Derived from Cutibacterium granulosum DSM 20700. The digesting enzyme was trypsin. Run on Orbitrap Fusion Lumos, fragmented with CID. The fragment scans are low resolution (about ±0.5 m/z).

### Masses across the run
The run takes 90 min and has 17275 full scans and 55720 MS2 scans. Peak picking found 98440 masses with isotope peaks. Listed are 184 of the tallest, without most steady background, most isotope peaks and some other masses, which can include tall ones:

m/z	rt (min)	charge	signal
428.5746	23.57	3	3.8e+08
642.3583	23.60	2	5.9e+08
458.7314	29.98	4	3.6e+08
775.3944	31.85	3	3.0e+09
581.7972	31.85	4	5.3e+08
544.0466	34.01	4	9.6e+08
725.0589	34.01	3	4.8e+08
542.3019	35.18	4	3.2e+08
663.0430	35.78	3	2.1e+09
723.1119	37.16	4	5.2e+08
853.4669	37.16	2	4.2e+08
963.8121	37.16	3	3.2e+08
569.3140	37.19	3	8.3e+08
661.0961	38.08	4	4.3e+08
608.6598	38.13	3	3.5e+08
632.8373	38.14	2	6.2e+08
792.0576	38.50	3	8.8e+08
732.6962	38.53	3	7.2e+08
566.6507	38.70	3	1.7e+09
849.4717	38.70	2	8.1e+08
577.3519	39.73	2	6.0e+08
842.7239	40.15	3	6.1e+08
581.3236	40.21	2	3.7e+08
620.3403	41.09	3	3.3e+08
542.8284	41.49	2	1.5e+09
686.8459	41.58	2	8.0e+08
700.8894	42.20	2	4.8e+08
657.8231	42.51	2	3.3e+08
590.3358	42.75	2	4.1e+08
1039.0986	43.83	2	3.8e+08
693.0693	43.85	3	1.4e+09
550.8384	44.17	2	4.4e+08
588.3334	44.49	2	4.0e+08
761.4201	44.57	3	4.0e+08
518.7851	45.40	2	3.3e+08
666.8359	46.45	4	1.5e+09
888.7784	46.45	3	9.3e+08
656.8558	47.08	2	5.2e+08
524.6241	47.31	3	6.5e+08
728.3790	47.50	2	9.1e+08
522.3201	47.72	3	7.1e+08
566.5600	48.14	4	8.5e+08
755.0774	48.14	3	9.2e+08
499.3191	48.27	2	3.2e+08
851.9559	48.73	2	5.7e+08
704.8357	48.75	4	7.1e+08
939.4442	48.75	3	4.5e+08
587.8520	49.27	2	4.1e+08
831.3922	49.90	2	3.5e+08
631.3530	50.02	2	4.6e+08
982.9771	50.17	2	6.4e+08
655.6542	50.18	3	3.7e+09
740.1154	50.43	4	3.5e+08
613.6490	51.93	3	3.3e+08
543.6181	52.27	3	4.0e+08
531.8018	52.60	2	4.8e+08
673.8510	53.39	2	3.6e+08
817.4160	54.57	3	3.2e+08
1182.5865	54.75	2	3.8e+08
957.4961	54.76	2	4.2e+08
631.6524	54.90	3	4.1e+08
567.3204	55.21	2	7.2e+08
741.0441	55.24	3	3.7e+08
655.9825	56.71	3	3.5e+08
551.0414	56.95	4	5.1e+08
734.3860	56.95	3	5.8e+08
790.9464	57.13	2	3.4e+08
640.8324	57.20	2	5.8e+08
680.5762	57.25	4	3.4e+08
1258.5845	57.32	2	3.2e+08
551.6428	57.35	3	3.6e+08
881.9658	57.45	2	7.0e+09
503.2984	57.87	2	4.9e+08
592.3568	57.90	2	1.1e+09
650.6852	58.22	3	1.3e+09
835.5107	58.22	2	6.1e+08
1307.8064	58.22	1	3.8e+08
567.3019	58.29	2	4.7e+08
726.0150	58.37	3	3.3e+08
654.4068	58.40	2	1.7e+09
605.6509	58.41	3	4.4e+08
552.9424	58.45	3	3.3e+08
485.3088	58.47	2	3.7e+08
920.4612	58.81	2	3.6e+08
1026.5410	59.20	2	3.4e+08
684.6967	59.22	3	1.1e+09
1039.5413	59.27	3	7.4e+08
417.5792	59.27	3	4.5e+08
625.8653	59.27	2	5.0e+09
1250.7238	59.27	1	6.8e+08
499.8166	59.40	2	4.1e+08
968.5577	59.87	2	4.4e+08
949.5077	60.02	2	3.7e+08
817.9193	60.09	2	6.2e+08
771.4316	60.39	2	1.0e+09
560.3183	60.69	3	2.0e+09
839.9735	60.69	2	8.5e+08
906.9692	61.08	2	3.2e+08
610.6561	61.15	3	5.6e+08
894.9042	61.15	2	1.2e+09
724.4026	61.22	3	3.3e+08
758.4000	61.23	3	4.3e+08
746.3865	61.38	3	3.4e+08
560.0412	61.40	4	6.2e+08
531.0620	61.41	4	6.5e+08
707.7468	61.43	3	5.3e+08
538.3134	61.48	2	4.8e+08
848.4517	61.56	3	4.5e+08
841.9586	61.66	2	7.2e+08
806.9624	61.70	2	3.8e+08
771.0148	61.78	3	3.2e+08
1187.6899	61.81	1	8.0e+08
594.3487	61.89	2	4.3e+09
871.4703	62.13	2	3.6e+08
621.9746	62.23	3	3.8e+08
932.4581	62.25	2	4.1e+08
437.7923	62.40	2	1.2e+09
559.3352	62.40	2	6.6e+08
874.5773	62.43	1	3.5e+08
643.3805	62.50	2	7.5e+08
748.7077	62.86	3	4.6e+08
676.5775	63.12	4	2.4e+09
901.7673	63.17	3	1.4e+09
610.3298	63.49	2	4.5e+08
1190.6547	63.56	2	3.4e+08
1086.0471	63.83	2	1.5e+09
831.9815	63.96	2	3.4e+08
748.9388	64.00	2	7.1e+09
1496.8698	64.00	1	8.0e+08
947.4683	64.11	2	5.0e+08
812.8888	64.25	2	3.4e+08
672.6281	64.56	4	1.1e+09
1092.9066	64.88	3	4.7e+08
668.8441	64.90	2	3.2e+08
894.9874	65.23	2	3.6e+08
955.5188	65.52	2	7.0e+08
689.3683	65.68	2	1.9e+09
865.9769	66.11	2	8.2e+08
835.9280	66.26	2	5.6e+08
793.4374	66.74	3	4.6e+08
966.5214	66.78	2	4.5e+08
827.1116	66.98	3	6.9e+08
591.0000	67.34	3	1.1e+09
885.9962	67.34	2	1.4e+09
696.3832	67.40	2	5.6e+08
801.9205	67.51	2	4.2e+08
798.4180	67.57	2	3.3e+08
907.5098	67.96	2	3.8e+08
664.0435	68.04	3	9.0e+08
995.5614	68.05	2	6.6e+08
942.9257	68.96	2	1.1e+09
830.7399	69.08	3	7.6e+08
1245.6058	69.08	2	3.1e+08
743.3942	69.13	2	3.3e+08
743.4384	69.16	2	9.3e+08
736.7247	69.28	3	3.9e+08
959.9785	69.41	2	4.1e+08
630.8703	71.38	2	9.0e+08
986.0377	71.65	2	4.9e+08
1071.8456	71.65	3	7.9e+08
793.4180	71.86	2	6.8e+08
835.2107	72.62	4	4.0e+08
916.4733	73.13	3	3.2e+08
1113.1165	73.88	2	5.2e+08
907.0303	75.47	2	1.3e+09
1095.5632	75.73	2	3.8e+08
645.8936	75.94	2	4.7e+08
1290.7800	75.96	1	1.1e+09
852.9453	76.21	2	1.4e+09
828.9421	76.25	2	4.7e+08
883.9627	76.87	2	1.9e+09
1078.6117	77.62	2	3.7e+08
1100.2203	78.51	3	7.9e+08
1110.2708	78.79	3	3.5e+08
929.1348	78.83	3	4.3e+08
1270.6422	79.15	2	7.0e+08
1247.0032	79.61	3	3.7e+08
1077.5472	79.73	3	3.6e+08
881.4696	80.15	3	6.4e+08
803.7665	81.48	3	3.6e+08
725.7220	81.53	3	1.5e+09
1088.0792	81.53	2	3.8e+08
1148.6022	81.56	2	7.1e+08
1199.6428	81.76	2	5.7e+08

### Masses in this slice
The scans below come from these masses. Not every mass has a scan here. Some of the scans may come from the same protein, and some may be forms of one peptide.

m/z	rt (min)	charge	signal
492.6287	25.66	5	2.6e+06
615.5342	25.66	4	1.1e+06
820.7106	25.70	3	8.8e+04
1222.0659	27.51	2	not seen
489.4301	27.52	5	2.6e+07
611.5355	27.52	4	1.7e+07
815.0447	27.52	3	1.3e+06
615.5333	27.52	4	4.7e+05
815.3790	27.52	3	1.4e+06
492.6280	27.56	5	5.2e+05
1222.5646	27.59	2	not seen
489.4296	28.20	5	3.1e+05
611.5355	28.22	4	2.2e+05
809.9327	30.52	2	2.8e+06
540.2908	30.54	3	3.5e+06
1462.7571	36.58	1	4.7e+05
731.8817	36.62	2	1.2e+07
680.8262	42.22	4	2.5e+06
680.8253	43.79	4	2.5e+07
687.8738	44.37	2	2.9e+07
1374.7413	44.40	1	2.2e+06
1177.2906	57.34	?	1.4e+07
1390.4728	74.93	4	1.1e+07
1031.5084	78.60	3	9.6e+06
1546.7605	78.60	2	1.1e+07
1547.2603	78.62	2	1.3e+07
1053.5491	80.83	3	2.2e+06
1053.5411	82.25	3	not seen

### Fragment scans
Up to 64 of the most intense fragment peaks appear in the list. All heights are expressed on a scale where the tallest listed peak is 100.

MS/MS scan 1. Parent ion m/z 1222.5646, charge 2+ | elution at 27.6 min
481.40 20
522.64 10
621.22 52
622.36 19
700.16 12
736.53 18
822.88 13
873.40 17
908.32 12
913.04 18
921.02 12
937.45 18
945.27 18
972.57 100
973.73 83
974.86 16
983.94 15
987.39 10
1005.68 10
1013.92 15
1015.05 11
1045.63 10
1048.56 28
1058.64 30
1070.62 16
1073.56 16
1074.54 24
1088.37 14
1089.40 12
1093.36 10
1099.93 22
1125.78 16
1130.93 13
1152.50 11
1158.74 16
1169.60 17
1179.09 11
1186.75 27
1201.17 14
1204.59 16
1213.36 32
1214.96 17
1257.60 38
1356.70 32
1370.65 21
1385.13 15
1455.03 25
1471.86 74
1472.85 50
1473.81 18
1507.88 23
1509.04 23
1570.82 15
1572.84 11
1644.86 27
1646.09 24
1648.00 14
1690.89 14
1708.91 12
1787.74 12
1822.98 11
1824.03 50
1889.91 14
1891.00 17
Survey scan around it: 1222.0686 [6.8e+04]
Peak assignments: y8 at 972.57; b13 at 1471.86; y5 at 621.22; b13+i at 1472.85; y11 at 1257.60; b12 at 1356.70; precursor-18^2 at 1213.36; b10 at 1186.75; y14 at 1644.86; y13 at 1507.88; y13+i at 1509.04; y12 at 1370.65; y5+i at 622.36; y6 at 736.53; y7 at 873.40; y17+i at 1891.00; y9-17 at 1070.62; b9 at 1073.56; b14 at 1570.82; y17 at 1889.91; b16 at 1822.98; a9 at 1045.63
Proposed peptides:
- WMVHGTSHHLGLDVHDC[Carbamidomethyl]SQAR isolated at M+1 | 99%

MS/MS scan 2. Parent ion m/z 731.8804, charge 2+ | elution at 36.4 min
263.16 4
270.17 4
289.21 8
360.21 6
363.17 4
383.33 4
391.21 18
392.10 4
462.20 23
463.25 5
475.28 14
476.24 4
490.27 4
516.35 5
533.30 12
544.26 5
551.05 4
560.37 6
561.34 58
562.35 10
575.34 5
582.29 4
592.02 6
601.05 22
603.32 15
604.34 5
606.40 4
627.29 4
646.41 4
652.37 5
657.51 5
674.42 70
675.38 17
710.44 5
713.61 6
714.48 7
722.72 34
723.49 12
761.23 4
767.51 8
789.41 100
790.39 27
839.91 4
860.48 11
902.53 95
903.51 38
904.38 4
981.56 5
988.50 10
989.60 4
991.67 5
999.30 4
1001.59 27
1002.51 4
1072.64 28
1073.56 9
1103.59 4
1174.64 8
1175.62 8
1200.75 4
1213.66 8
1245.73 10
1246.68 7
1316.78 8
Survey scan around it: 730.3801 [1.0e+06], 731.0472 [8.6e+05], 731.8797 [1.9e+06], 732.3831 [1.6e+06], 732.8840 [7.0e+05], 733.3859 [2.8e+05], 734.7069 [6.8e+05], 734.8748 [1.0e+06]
Peak assignments: y8 at 789.41; y9 at 902.53; y7 or b6 at 674.42; b5 at 561.34; y9+i at 903.51; precursor-18^2 at 722.72; y11 at 1072.64; y10 at 1001.59; y8+i at 790.39; b4 at 462.20; y12^2 at 601.05; b3 at 391.21; y6 at 603.32; y5 at 475.28; a5 at 533.30; b8 at 860.48; b5+i at 562.35; b12 at 1245.73; b9 at 988.50; y11+i at 1073.56; b13 at 1316.78; y3 at 289.21; b11 at 1174.64; b12+i at 1246.68; y4 at 360.21; b5-17 at 544.26; y6+i at 604.34; b4+i at 463.25; b3+i at 392.10; b2 at 263.16; b10 at 1103.59; y10+i at 1002.51; y12 at 1200.75; a6 at 646.41; a3 at 363.17; y5+i at 476.24; b9+i at 989.60
Proposed peptides:
- VYQAVLDAQDAAAK | 99%

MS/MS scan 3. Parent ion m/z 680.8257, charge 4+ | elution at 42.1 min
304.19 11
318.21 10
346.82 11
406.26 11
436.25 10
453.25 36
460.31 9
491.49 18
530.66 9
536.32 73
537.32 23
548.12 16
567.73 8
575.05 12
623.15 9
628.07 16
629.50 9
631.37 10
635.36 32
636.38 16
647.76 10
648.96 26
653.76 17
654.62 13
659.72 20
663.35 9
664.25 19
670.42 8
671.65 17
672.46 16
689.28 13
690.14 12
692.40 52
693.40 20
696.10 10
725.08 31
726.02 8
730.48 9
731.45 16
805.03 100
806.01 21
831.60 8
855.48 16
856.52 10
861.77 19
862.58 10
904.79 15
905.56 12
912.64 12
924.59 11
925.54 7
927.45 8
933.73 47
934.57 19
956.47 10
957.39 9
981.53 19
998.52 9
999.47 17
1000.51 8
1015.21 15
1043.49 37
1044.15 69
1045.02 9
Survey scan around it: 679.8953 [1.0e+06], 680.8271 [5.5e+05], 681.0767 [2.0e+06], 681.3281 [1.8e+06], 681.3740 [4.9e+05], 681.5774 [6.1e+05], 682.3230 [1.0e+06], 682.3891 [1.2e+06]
Peak assignments: y14^2 at 805.03; b5 at 536.32; b7 at 692.40; y17^2 at 933.73; y19^2 at 1043.49; b6 at 635.36; y13^2 at 725.08; b5+i at 537.32; b10-18 at 981.53; b10 at 999.47; b8 at 855.48; b6+i at 636.38; y18^2 at 1015.21; y6^2 at 406.26; b6^2 at 318.21; b8+i at 856.52; y3 at 460.31; b10+i at 1000.51; y9^2 at 567.73
Proposed peptides:
- HLGNNVGYGSIC[Carbamidomethyl]AAGDHAN[Deamidated]TLHWVR | 80%
- other | 20%

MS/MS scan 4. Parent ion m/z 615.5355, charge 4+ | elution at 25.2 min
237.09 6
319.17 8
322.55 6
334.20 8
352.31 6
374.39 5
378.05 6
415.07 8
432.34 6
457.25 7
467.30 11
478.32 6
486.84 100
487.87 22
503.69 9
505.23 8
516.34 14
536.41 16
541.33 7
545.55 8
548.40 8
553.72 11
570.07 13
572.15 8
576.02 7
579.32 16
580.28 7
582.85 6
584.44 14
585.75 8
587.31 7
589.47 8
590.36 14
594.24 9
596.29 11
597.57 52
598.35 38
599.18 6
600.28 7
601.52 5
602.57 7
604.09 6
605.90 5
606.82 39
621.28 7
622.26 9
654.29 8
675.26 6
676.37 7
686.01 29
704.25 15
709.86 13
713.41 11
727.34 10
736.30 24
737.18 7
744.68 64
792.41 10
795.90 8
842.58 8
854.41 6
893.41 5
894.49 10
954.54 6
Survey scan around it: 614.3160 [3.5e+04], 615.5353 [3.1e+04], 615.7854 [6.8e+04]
Peak assignments: y8^2 at 486.84; b13^2 at 744.68; y12^2 at 686.01; y6 at 736.30; b4 at 570.07; b2 at 334.20; y6+i at 737.18; y3 at 374.39
Proposed peptides:
- WM[Oxidation]VHGTSHHLGLDVHDC[Carbamidomethyl]SQAR | 98%

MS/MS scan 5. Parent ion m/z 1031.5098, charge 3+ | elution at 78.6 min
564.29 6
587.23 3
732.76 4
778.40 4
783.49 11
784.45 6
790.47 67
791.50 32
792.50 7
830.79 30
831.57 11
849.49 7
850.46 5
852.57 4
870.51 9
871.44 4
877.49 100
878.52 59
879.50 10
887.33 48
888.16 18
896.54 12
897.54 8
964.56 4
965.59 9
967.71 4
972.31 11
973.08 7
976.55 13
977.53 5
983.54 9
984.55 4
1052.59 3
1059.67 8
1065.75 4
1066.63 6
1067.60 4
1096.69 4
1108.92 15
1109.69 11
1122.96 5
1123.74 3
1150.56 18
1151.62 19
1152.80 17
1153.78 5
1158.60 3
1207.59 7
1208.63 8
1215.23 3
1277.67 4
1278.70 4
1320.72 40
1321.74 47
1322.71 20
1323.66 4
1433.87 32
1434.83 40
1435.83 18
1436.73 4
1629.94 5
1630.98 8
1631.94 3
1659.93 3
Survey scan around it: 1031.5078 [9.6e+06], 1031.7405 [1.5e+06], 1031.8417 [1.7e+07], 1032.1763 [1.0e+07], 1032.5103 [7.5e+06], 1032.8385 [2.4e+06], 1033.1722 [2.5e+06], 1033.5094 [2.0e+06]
Peak assignments: y8 at 877.49; y7 at 790.47; y8+i at 878.52; y17^2 at 887.33; b11 at 1320.72; y7+i at 791.50; b12 at 1433.87; y16^2 at 830.79; b9 at 1150.56; b20^2 at 1108.92; y9 at 976.55; y19^2 at 972.31; b10 at 1207.59; b7 at 849.49; y5 at 564.29; b14 at 1629.94; y9+i at 977.53; b8 at 964.56; b6 at 778.40; y12 at 1277.67; y12+i at 1278.70; y16 at 1659.93
Proposed peptides:
- VIC[Carbamidomethyl]EYLADWGILPVSVDDAVSPEGGQFR | 90%

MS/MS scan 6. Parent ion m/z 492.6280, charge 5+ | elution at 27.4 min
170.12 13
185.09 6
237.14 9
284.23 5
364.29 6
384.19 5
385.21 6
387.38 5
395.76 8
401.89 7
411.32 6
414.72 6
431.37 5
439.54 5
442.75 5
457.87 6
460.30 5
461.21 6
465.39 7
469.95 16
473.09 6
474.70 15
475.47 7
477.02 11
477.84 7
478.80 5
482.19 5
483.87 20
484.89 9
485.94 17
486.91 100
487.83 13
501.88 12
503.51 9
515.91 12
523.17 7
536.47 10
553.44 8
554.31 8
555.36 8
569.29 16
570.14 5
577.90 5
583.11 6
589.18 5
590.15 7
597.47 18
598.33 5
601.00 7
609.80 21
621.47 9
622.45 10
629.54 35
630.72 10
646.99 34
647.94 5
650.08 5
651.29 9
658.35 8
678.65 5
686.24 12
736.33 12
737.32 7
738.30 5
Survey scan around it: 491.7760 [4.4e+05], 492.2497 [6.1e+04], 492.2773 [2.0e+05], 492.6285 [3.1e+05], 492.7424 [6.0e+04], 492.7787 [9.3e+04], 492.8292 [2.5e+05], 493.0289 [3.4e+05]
Peak assignments: y8^2 at 486.91; y11^2 at 629.54; y6 at 736.33; b8^2 at 477.02; y13^3 at 503.51; y5 or b11-18^2 at 621.47; y6+i at 737.32; y4 at 461.21
Proposed peptides:
- WM[Oxidation]VHGTSHHLGLDVHDC[Carbamidomethyl]SQAR | 98%

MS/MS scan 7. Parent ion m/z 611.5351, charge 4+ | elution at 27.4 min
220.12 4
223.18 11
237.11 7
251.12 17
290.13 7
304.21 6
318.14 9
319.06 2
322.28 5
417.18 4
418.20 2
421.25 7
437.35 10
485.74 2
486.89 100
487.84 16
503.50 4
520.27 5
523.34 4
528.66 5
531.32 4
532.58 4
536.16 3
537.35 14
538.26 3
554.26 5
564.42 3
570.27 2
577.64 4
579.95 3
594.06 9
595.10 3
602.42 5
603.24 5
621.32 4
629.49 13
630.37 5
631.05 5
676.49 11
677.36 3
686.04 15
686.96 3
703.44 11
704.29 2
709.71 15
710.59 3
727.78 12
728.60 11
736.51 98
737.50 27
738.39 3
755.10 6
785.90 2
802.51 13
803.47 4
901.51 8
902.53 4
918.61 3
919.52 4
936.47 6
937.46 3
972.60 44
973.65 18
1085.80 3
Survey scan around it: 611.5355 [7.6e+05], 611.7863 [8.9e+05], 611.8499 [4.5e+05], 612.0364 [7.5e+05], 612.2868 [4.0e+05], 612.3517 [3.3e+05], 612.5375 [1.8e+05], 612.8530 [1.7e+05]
Compared with scan 4, the neutral mass is about 16.00 Da lighter. Shared peaks include scan 4's y8^2 and y12^2. Moved by the same mass: that scan's b2 to 318.14, b4 to 554.26.
Peak assignments: y8^2 at 486.89; y6 or b13^2 at 736.51; y8 at 972.60; y8+i at 973.65; y12^2 at 686.04; y19^3 at 709.71; b9^2 or b4-17 at 537.35; y11^2 at 629.49; y18^3 at 676.49; y7^2 at 437.35; b10^2 at 594.06; b2 at 318.14; b8 at 936.47; b4 at 554.26; y5 at 621.32; b3 at 417.18; b8-18 at 918.61; b8+i at 937.46
Proposed peptides:
- WMVHGTSHHLGLDVHDC[Carbamidomethyl]SQAR | 99%

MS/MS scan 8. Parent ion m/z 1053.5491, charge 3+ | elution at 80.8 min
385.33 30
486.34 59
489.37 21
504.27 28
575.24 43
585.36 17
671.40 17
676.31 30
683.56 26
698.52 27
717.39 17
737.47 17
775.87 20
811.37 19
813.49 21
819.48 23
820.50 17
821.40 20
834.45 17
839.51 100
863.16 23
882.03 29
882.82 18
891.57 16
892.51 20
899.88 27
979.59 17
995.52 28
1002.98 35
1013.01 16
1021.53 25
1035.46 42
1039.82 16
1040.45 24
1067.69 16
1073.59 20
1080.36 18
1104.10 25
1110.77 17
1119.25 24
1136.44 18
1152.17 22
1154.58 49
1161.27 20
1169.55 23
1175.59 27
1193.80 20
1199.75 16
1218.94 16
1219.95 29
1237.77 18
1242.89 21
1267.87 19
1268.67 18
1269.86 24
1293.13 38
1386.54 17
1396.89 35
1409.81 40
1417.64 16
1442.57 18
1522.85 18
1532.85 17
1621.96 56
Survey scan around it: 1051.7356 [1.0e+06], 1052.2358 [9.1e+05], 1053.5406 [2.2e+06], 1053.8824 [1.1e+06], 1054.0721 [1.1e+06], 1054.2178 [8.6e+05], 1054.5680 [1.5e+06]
Peak assignments: y7 at 839.51; y10 at 1154.58; y5 at 575.24; b24^2 at 1293.13; y12 at 1396.89; b19^2 at 1002.98; y6 at 676.31; b17^2 at 882.03; y4 at 504.27; b21^2 at 1104.10; y9-18 at 1021.53; y15^2 at 819.48; y7-18 at 821.40; y11 at 1267.87; b27^2 at 1442.57; y28^2 at 1522.85; b6 at 671.40; b10 at 1067.69
Proposed peptides:
- NDGDLRPGELILIDAGIEIDSLYTADITR | 99%

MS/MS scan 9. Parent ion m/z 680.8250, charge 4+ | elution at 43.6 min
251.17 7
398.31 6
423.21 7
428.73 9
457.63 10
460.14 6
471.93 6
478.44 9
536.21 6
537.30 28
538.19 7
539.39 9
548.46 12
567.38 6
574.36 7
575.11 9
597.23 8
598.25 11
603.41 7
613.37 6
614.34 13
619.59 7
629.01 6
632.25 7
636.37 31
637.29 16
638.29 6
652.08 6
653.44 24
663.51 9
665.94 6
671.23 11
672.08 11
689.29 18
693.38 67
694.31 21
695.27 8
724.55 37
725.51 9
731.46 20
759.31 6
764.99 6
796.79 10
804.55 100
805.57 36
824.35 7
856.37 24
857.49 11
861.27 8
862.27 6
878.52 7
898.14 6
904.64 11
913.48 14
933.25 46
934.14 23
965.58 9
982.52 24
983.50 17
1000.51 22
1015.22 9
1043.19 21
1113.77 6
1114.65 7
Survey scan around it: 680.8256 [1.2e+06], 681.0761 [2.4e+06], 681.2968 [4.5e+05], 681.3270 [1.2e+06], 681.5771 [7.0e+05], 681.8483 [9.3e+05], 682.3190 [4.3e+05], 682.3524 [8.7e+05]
Peak assignments: y14^2 at 804.55; b7 at 693.38; y17^2 at 933.25; y13^2 at 724.55; b6 at 636.37; b5 at 537.30; b10-18 at 982.52; b8 at 856.37; y11^2 at 653.44; b10 at 1000.51; b7+i at 694.31; y19^2 at 1043.19; y12^2 at 689.29; b9 at 913.48; y16^2 at 904.64; b8+i at 857.49; b8^2 at 428.73; y15^2 at 861.27; y4 at 597.23; b5+i at 538.19; b4 at 423.21; b2 at 251.17; y9^2 at 567.38
Proposed peptides:
- HLGN[Deamidated]NVGYGSIC[Carbamidomethyl]AAGDHANTLHWVR | 70%
- HLGNN[Deamidated]VGYGSIC[Carbamidomethyl]AAGDHANTLHWVR | 25%

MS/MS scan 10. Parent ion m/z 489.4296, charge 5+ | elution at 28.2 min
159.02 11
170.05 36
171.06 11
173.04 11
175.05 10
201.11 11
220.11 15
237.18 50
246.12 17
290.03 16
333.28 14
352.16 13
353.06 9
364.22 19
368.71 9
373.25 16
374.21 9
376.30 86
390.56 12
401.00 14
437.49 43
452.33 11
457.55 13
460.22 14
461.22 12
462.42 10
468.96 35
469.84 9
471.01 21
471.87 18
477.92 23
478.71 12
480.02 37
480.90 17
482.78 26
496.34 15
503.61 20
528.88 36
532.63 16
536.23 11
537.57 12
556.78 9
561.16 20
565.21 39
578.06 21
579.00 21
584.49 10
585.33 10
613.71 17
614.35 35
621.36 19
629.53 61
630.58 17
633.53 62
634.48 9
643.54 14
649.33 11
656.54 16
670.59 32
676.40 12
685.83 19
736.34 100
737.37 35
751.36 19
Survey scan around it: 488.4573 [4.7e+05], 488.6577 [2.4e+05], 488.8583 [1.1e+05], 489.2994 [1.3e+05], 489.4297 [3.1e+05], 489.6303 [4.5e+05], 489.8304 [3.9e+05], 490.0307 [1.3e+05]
The same neutral mass as scan 7, at another charge. Recurring here: scan 7's y5, y11^2 and y12^2.
Peak assignments: y6 at 736.34; y11^2 at 629.53; b8^2 at 468.96; y6+i at 737.37; y5 at 621.36; y12^2 at 685.83; y2 at 246.12; b4-18 at 536.23; y1 at 175.05
Proposed peptides:
- WMVHGTSHHLGLDVHDC[Carbamidomethyl]SQAR | 99%

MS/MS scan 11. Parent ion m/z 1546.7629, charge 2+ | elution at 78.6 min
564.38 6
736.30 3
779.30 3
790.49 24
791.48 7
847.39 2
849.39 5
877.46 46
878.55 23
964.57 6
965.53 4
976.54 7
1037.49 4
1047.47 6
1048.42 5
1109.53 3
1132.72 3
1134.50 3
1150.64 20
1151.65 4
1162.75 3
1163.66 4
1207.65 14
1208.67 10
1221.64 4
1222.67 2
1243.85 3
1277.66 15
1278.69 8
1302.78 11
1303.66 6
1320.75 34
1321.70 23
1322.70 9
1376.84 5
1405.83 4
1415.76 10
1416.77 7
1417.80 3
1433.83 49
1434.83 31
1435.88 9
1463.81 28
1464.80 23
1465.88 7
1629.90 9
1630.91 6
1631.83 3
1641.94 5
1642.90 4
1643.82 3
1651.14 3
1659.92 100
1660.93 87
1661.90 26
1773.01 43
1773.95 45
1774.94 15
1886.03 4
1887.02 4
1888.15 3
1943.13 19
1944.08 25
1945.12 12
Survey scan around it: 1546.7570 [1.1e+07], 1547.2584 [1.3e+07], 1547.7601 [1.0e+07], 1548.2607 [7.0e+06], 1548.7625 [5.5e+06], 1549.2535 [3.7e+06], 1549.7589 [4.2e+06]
Same neutral mass as scan 5, at another charge and at about the same time. Shared peaks include that scan's b12, b14, y5, y7, y8, y9, y12 and y16.
Peak assignments: y16 at 1659.92; y16+i at 1660.93; b12 at 1433.83; y8 at 877.46; y17+i at 1773.95; y17 at 1773.01; b11 at 1320.75; b12+i at 1434.83; y14 at 1463.81; y19+i at 1944.08; y7 at 790.49; y8+i at 878.55; b11+i at 1321.70; y14+i at 1464.80; b9 at 1150.64; y19 at 1943.13; y12 at 1277.66; b10 at 1207.65; b11-18 at 1302.78; b12-18 at 1415.76; b10+i at 1208.67; b14 at 1629.90; y12+i at 1278.69; y7+i at 791.48; y9 at 976.54; b8 at 964.57; b14+i at 1630.91; y5 at 564.38; b7 at 849.39; y16-18 at 1641.94; y13 at 1376.84; b9+i at 1151.65; b8+i at 965.53; y18 at 1886.03; y18+i at 1887.02; a12 at 1405.83; b9-18 at 1132.72; y11 at 1162.75
Proposed peptides:
- VIC[Carbamidomethyl]EYLADWGILPVSVDDAVSPEGGQFR | 99%

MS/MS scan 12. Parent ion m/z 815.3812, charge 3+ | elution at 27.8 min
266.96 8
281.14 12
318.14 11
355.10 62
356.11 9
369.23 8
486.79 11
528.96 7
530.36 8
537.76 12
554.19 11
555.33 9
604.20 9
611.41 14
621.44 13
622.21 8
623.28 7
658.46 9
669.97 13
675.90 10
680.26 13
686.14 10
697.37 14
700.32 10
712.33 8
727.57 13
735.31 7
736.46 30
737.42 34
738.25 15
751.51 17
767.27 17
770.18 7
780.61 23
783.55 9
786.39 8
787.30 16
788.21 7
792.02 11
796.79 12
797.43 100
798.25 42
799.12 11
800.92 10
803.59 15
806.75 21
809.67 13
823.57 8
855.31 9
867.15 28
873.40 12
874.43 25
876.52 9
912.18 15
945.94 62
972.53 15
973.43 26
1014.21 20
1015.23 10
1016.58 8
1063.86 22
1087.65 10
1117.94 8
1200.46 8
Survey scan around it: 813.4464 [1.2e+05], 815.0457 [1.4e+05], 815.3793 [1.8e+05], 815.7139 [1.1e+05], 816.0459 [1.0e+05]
Peak assignments: y6 at 736.46; y19^2 at 1063.86; y18^2 at 1014.21; y8 at 972.53; b16^2 at 912.18; b5 at 611.41; b12-18^2 at 669.97; b13-18^2 or b19-18^3 at 727.57; y5 at 621.44; y7 at 873.40; y8^2 at 486.79; b2 at 318.14; b4 at 554.19; y12^2 at 686.14; y9 at 1087.65; b6 at 712.33; y10 at 1200.46
Proposed peptides:
- WMVHGTSHHLGLDVHDC[Carbamidomethyl]SQAR isolated at M+1 | 90%
- WMVHGTSHHLGLDVHDC[Carbamidomethyl]SQ[Deamidated]AR | 10%

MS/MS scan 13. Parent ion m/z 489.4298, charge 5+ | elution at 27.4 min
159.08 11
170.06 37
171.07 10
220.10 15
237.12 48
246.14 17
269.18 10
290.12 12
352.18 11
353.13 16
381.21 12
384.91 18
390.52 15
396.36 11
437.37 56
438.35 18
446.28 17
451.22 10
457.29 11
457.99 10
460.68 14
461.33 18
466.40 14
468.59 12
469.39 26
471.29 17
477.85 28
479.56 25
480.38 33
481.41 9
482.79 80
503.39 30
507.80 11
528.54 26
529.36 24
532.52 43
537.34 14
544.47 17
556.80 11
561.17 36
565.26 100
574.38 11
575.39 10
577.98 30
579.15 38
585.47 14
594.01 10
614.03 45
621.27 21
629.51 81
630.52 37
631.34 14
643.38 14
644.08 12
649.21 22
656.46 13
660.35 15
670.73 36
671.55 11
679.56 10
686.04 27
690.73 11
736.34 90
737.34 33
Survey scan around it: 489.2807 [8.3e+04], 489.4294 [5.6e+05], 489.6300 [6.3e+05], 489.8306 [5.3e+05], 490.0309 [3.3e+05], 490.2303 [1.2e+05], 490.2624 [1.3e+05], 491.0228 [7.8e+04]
The same precursor as scan 10. The peaks in common include scan 10's y2, y5, y6, y11^2 and y12^2.
Peak assignments: y6 at 736.34; y11^2 at 629.51; y7^2 at 437.37; y6+i at 737.34; y13^3 at 503.39; y12^2 at 686.04; y5 at 621.27; y4 at 461.33; y2 at 246.14; a2 at 290.12; Imm-W at 159.08; b10^2 at 594.01
Proposed peptides:
- WMVHGTSHHLGLDVHDC[Carbamidomethyl]SQAR | 99%

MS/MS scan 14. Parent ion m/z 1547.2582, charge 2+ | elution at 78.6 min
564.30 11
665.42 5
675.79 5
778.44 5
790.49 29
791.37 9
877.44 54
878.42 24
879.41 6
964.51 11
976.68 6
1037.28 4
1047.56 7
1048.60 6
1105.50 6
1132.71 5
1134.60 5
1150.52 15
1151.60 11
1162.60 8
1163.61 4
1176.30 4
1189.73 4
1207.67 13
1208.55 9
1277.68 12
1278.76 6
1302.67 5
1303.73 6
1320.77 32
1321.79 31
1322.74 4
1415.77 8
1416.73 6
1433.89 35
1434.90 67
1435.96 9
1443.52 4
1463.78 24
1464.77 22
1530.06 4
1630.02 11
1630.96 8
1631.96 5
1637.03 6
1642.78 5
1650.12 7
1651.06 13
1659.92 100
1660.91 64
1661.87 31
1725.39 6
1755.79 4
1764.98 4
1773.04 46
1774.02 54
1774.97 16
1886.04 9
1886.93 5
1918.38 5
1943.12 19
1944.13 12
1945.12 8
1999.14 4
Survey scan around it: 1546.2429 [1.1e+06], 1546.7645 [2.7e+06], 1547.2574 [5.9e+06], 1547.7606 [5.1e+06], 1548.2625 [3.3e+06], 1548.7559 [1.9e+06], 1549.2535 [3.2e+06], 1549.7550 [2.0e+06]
Peak assignments: y16 at 1659.92; y16+i at 1660.91; y8 at 877.44; y17+i at 1774.02; y17 at 1773.04; b12 at 1433.89; b11 at 1320.77; b11+i at 1321.79; y7 at 790.49; y14 at 1463.78; y8+i at 878.42; y14+i at 1464.77; y19 at 1943.12; b9 at 1150.52; b10 at 1207.67; y12 at 1277.68; y19+i at 1944.13; b9+i at 1151.60; y5 at 564.30; b8 at 964.51; b14 at 1630.02; b10+i at 1208.55; y18 at 1886.04; y7+i at 791.37; b12-18 at 1415.77; b14+i at 1630.96; y11 at 1162.60; y10 at 1047.56; b12-18+i at 1416.73; y9 at 976.68; y12+i at 1278.76; b11-17 at 1303.73; y10+i at 1048.60; b9-18 at 1132.71; b5 at 665.42; b6 at 778.44; y18+i at 1886.93; b11-18 at 1302.67; b10-18 at 1189.73; y11+i at 1163.61
Proposed peptides:
- VIC[Carbamidomethyl]EYLADWGILPVSVDDAVSPEGGQFR isolated at M+1 | 99%

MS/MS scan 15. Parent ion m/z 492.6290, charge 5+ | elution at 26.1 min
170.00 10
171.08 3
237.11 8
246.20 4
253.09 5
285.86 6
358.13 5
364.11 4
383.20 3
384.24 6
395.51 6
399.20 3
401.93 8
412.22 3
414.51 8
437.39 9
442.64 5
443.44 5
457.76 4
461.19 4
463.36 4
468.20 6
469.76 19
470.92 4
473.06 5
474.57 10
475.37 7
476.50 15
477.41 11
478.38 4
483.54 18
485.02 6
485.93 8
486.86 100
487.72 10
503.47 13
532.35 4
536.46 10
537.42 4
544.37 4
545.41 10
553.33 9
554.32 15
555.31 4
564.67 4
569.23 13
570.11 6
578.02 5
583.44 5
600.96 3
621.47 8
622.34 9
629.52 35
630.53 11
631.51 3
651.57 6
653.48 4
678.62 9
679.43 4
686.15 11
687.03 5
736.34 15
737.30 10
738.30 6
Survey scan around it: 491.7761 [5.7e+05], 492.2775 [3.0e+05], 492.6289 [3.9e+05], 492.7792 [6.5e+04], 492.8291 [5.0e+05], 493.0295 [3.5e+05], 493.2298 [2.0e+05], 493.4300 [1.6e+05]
The same neutral mass as scan 4, in a different charge state. The peaks in common include that scan's y6, y8^2 and y12^2.
Peak assignments: y8^2 at 486.86; y11^2 at 629.52; y6 at 736.34; y13^3 at 503.47; y12^2 at 686.15; b9^2 at 545.41; y7^2 at 437.39; y5 or b11-18^2 at 621.47; y4 at 461.19; y2 at 246.20; y10^2 at 600.96
Proposed peptides:
- WM[Oxidation]VHGTSHHLGLDVHDC[Carbamidomethyl]SQAR | 98%

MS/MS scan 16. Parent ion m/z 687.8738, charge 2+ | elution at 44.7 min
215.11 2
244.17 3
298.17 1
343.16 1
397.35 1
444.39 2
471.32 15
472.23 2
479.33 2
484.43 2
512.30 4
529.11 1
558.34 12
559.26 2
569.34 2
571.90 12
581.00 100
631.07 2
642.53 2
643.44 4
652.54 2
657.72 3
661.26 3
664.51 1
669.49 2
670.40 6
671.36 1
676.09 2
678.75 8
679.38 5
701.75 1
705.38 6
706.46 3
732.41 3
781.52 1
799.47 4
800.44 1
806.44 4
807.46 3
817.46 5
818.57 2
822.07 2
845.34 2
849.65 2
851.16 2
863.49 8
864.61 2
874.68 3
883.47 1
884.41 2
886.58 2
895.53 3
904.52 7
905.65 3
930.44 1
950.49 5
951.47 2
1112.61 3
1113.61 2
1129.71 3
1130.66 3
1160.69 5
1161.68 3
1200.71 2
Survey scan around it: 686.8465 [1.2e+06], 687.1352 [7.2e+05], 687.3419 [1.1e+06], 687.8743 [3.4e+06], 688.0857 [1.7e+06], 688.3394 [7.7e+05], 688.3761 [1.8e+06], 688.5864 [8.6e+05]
Peak assignments: y11^2 at 581.00; y4 at 471.32; y5 at 558.34; y11-18^2 at 571.90; y8 at 863.49; b9 at 904.52; b7 at 670.40; y6 at 705.38; y9 at 950.49; b8 at 817.46; y11 at 1160.69; y7 at 806.44; b8-18 at 799.47; b5 at 512.30; b9+i at 905.65; y11+i at 1161.68; y6+i at 706.46; b6 at 569.34; y9+i at 951.47; b9-18 at 886.58; b8+i at 818.57; y8+i at 864.61; y4+i at 472.23; y5+i at 559.26; b7+i at 671.36; b8-18+i at 800.44
Proposed peptides:
- TLPISGTFSPAQR | 99%

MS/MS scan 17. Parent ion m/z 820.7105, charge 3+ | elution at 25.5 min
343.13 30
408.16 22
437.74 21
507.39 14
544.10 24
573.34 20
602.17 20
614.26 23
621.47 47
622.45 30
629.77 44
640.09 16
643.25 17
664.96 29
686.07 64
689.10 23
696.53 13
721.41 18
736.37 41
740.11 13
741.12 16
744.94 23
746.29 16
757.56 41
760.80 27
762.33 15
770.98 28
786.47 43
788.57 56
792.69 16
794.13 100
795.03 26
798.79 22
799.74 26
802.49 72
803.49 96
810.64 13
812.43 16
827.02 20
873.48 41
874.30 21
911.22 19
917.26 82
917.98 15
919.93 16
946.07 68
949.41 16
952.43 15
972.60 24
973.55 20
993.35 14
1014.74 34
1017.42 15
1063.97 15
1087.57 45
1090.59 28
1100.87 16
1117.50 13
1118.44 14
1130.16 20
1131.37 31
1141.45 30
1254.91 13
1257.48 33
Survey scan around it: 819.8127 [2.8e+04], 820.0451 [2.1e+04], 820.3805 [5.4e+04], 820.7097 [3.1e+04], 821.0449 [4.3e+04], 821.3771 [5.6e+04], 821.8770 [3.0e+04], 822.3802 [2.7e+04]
Peak assignments: b14^2 at 794.13; y16^2 at 917.26; y12^2 at 686.07; y5 at 621.47; y9 at 1087.57; y11^2 at 629.77; y7 at 873.48; y6 at 736.37; y8 at 972.60; y7+i at 874.30; b10^2 at 602.17; b16-18^2 at 911.22; b16^2 at 919.93; b8 at 952.43
Proposed peptides:
- WM[Oxidation]VHGTSHHLGLDVHDC[Carbamidomethyl]SQAR isolated at M+1 | 98%

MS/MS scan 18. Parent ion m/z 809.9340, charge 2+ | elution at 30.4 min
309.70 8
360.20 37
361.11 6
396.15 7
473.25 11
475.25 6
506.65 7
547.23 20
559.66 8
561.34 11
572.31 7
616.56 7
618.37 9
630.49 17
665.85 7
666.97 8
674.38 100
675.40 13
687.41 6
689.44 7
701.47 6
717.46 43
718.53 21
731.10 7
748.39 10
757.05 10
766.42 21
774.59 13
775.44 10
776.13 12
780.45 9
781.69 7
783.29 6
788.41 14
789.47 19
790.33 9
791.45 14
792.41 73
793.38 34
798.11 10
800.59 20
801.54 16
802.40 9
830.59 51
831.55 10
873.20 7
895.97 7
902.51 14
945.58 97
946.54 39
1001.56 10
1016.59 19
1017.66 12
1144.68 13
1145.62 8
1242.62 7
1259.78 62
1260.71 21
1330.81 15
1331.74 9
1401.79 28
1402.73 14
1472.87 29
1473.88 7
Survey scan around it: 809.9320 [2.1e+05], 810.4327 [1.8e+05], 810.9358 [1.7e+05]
Against scan 2, the neutral mass is about 156.11 Da heavier. The peaks in common include that scan's y4, y5, y8, y9 and y10. Shifted by that mass: scan 2's b3 to 547.23 (b4 here), b4 to 618.37 (b5 here), b5 to 717.46 (b6 here), b8 to 1016.59 (b9 here), b9 to 1144.68 (b10 here).
Peak assignments: y7 at 674.38; b8 at 945.58; b11 at 1259.78; b7 at 830.59; b6 at 717.46; b8+i at 946.54; y4 at 360.20; b14 at 1472.87; b13 at 1401.79; b11+i at 1260.71; b6+i at 718.53; b4 at 547.23; y8 at 789.47; b9 at 1016.59; b11^2 at 630.49; b12 at 1330.81; y9 at 902.51; b13+i at 1402.73; y7+i at 675.40; b10 at 1144.68; b9+i at 1017.66; y10 at 1001.56; b7+i at 831.55; y8+i at 790.33; b12+i at 1331.74; b5 at 618.37; b10+i at 1145.62; a6 at 689.44; b12^2 at 665.85; b14+i at 1473.88; b11-17 at 1242.62; y5 at 475.25; y4+i at 361.11; b13^2 at 701.47
Proposed peptides:
- RVYQAVLDAQDAAAK | 99%

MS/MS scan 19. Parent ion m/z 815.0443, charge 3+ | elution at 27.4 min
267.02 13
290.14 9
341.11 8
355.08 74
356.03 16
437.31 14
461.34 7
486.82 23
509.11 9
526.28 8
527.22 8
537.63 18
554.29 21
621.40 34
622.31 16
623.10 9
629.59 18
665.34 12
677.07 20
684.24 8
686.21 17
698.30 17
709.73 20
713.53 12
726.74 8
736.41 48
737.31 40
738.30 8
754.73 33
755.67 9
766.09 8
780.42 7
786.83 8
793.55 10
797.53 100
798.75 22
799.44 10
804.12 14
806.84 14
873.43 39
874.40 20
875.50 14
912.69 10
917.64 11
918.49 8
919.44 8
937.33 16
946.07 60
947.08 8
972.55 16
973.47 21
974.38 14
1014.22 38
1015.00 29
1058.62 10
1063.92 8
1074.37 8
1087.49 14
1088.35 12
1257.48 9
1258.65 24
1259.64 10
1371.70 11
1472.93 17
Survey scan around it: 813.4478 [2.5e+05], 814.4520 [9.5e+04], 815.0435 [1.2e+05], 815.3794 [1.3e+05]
Same neutral mass as scan 7, at another charge and at about the same time. Recurring here: scan 7's b4, y5, y7^2, y8, y8^2, y11^2, y12^2 and y19^3.
Peak assignments: y6 at 736.41; y7 at 873.43; y18^2 at 1014.22; y5 at 621.40; y13^2 at 754.73; y8^2 at 486.82; b4 at 554.29; y7+i at 874.40; y19^3 at 709.73; y11^2 at 629.59; b9^2 at 537.63; y12^2 at 686.21; y8 at 972.55; y9 at 1087.49; y7^2 at 437.31; y9+i at 1088.35; b7 at 799.44; y11 at 1257.48; a2 at 290.14; a4 at 526.28; y19^2 at 1063.92; y4 at 461.34
Proposed peptides:
- WMVHGTSHHLGLDVHDC[Carbamidomethyl]SQAR | 99%

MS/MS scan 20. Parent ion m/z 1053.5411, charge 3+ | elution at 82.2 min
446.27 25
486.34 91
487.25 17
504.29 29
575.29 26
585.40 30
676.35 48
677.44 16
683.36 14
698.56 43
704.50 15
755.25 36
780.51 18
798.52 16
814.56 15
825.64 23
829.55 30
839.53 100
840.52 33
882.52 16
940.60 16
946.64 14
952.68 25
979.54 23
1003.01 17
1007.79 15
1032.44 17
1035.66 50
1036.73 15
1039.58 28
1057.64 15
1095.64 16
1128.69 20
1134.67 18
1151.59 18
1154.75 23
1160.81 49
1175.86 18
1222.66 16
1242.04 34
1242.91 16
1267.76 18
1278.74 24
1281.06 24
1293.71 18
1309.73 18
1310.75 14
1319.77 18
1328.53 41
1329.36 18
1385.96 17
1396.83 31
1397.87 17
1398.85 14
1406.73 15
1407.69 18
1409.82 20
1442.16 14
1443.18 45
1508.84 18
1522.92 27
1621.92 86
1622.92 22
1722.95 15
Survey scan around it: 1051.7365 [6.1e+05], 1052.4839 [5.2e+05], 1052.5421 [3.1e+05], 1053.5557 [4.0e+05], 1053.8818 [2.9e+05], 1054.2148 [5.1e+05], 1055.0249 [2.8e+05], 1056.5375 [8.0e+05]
Same precursor as scan 8. Shared peaks include scan 8's y4, y5, y6, y7, y10, y11, y12 and y28^2.
Peak assignments: y7 at 839.53; y4-18 at 486.34; b22^2 at 1160.81; y6 at 676.35; b25^2 at 1328.53; b23^2 at 1242.04; y7+i at 840.52; y12 at 1396.83; y4 at 504.29; y9 at 1039.58; y28^2 at 1522.92; y5 at 575.29; y8 at 952.68; y10 at 1154.75; b16^2 or b8 at 825.64; b12 at 1293.71; y11 at 1267.76; y4-18+i at 487.25; b26^2 at 1385.96; b19^2 at 1003.01; y12+i at 1397.87; y6+i at 677.44; b13 at 1406.73; b27^2 at 1442.16; b18^2 at 946.64
Proposed peptides:
- NDGDLRPGELILIDAGIEIDSLYTADITR | 90%

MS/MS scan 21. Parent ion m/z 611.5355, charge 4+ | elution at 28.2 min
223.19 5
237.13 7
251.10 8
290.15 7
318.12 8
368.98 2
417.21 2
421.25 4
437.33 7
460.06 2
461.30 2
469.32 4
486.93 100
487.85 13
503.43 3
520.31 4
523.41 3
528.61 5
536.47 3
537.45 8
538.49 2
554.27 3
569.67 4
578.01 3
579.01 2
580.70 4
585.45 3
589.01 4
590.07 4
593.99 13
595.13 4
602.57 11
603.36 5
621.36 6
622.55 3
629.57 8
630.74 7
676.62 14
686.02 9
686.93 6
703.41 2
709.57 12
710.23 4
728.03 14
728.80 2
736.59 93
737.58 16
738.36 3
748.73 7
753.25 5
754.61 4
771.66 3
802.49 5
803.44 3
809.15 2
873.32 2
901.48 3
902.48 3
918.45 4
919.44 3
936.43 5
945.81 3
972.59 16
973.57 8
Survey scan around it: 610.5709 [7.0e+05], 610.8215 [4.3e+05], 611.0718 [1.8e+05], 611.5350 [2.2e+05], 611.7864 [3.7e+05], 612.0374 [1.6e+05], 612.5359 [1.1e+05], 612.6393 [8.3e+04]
The same neutral mass as scan 13, in a different charge state. Shared peaks include that scan's b10^2, y4, y5, y11^2 and y12^2.
Peak assignments: y8^2 at 486.93; b13^2 or y6 at 736.59; y8 at 972.59; y18^3 at 676.62; b10^2 at 593.99; y19^3 at 709.57; b16-18^3 at 602.57; y12^2 at 686.02; b2 at 318.12; y8+i at 973.57; y11^2 at 629.57; y5 at 621.36; b8 at 936.43; y13^2 at 754.61; b4 at 554.27; y7 at 873.32; b3 at 417.21; y4 at 461.30
Proposed peptides:
- WMVHGTSHHLGLDVHDC[Carbamidomethyl]SQAR | 99%

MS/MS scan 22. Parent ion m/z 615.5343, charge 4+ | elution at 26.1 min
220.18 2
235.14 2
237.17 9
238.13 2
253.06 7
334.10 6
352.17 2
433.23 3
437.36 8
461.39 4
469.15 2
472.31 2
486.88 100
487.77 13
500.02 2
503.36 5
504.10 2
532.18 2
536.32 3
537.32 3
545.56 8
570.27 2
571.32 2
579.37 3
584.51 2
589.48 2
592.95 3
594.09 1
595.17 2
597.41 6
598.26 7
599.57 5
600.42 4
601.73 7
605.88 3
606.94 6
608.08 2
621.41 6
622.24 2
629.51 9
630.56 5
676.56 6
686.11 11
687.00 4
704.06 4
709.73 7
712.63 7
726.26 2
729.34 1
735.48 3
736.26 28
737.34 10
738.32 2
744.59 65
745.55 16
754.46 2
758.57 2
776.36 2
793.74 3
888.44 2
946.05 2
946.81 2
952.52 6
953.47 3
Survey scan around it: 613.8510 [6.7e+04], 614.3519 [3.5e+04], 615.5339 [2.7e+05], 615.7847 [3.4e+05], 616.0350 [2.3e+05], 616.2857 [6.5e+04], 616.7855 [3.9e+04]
The same neutral mass as scan 15, in a different charge state and at about the same time. The peaks in common include that scan's y4, y6, y8^2, y11^2 and y12^2.
Peak assignments: y8^2 at 486.88; b13^2 at 744.59; y6 at 736.26; y12^2 at 686.11; y6+i at 737.34; y11^2 at 629.51; b2 at 334.10; b8 at 952.52; y4 at 461.39; b3 at 433.23; b8+i at 953.47; y13^2 at 754.46; b4 at 570.27
Proposed peptides:
- WM[Oxidation]VHGTSHHLGLDVHDC[Carbamidomethyl]SQAR | 98%

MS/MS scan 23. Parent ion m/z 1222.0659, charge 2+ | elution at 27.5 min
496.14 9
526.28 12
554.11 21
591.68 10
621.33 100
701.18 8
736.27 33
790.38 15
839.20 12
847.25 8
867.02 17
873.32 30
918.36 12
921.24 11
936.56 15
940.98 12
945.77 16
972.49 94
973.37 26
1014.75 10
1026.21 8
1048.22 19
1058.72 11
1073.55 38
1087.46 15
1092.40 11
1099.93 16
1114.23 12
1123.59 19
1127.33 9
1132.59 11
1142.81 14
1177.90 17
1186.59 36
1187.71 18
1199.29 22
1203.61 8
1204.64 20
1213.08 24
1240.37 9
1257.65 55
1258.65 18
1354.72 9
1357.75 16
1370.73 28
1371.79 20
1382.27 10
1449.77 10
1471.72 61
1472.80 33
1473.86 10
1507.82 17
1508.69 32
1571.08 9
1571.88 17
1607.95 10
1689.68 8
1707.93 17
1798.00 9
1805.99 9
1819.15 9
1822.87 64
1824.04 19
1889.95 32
Same neutral mass as scan 21, in a different charge state. Recurring here: scan 21's y5, y7 and y8.
Peak assignments: y5 at 621.33; y8 at 972.49; b16 at 1822.87; b13 at 1471.72; y11 at 1257.65; b9 at 1073.55; b10 at 1186.59; b13+i at 1472.80; y6 at 736.27; y17 at 1889.95; y7 at 873.32; y12 at 1370.73; y8+i at 973.37; precursor-18^2 at 1213.08; y12+i at 1371.79; b16+i at 1824.04; b10+i at 1187.71; y11+i at 1258.65; y13 at 1507.82; b15 at 1707.93; y17^2 at 945.77; b8 or y17-18^2 at 936.56; y9 at 1087.46; b8-18 at 918.36; a4 at 526.28
Proposed peptides:
- WMVHGTSHHLGLDVHDC[Carbamidomethyl]SQAR | 99%

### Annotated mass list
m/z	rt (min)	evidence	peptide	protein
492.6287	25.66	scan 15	WM[Oxidation]VHGTSHHLGLDVHDC[Carbamidomethyl]SQAR	Xaa-Pro aminopeptidase (A0A9X5LT07)
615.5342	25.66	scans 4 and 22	WM[Oxidation]VHGTSHHLGLDVHDC[Carbamidomethyl]SQAR	Xaa-Pro aminopeptidase (A0A9X5LT07)
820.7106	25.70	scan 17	WM[Oxidation]VHGTSHHLGLDVHDC[Carbamidomethyl]SQAR isolated at M+1	Xaa-Pro aminopeptidase (A0A9X5LT07)
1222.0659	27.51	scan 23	WMVHGTSHHLGLDVHDC[Carbamidomethyl]SQAR	Xaa-Pro aminopeptidase (A0A9X5LT07)
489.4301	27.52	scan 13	WMVHGTSHHLGLDVHDC[Carbamidomethyl]SQAR	Xaa-Pro aminopeptidase (A0A9X5LT07)
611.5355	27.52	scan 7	WMVHGTSHHLGLDVHDC[Carbamidomethyl]SQAR	Xaa-Pro aminopeptidase (A0A9X5LT07)
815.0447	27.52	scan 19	WMVHGTSHHLGLDVHDC[Carbamidomethyl]SQAR	Xaa-Pro aminopeptidase (A0A9X5LT07)
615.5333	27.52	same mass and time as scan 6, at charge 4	WM[Oxidation]VHGTSHHLGLDVHDC[Carbamidomethyl]SQAR	Xaa-Pro aminopeptidase (A0A9X5LT07)
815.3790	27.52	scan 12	WMVHGTSHHLGLDVHDC[Carbamidomethyl]SQAR isolated at M+1	Xaa-Pro aminopeptidase (A0A9X5LT07)
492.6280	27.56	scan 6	WM[Oxidation]VHGTSHHLGLDVHDC[Carbamidomethyl]SQAR	Xaa-Pro aminopeptidase (A0A9X5LT07)
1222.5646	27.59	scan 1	WMVHGTSHHLGLDVHDC[Carbamidomethyl]SQAR isolated at M+1	Xaa-Pro aminopeptidase (A0A9X5LT07)
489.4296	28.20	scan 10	WMVHGTSHHLGLDVHDC[Carbamidomethyl]SQAR	Xaa-Pro aminopeptidase (A0A9X5LT07)
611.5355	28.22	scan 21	WMVHGTSHHLGLDVHDC[Carbamidomethyl]SQAR	Xaa-Pro aminopeptidase (A0A9X5LT07)
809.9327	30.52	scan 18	RVYQAVLDAQDAAAK	Xaa-Pro aminopeptidase (A0A9X5LT07)
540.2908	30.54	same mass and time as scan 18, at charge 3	RVYQAVLDAQDAAAK	Xaa-Pro aminopeptidase (A0A9X5LT07)
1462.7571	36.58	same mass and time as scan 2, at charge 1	VYQAVLDAQDAAAK	Xaa-Pro aminopeptidase (A0A9X5LT07)
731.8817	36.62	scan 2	VYQAVLDAQDAAAK	Xaa-Pro aminopeptidase (A0A9X5LT07)
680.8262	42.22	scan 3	HLGNNVGYGSIC[Carbamidomethyl]AAGDHAN[Deamidated]TLHWVR (uncertain)	Xaa-Pro aminopeptidase (A0A9X5LT07), if the peptide is right
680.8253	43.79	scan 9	HLGN[Deamidated]NVGYGSIC[Carbamidomethyl]AAGDHANTLHWVR (site uncertain)	Xaa-Pro aminopeptidase (A0A9X5LT07)
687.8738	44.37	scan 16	TLPISGTFSPAQR	Xaa-Pro aminopeptidase (A0A9X5LT07)
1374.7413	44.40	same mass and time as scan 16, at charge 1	TLPISGTFSPAQR	Xaa-Pro aminopeptidase (A0A9X5LT07)
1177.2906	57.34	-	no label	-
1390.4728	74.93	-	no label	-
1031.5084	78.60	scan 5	VIC[Carbamidomethyl]EYLADWGILPVSVDDAVSPEGGQFR	Xaa-Pro aminopeptidase (A0A9X5LT07)
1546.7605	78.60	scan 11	VIC[Carbamidomethyl]EYLADWGILPVSVDDAVSPEGGQFR	Xaa-Pro aminopeptidase (A0A9X5LT07)
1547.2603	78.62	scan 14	VIC[Carbamidomethyl]EYLADWGILPVSVDDAVSPEGGQFR isolated at M+1	Xaa-Pro aminopeptidase (A0A9X5LT07)
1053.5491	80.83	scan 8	NDGDLRPGELILIDAGIEIDSLYTADITR	Xaa-Pro aminopeptidase (A0A9X5LT07)
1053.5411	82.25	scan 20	NDGDLRPGELILIDAGIEIDSLYTADITR	Xaa-Pro aminopeptidase (A0A9X5LT07)

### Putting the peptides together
- Scans 1, 2, 4, 5, 6, 7, 8, 9, 10, 11, 12, 13, 14, 15, 16, 17, 18, 19, 20, 21, 22 and 23: 7 peptides of Xaa-Pro aminopeptidase (L860_08150, A0A9X5LT07). These scans cover residues 281-362, 380-407 and 409-429 of its 503 residues. Scan 3 may belong here too.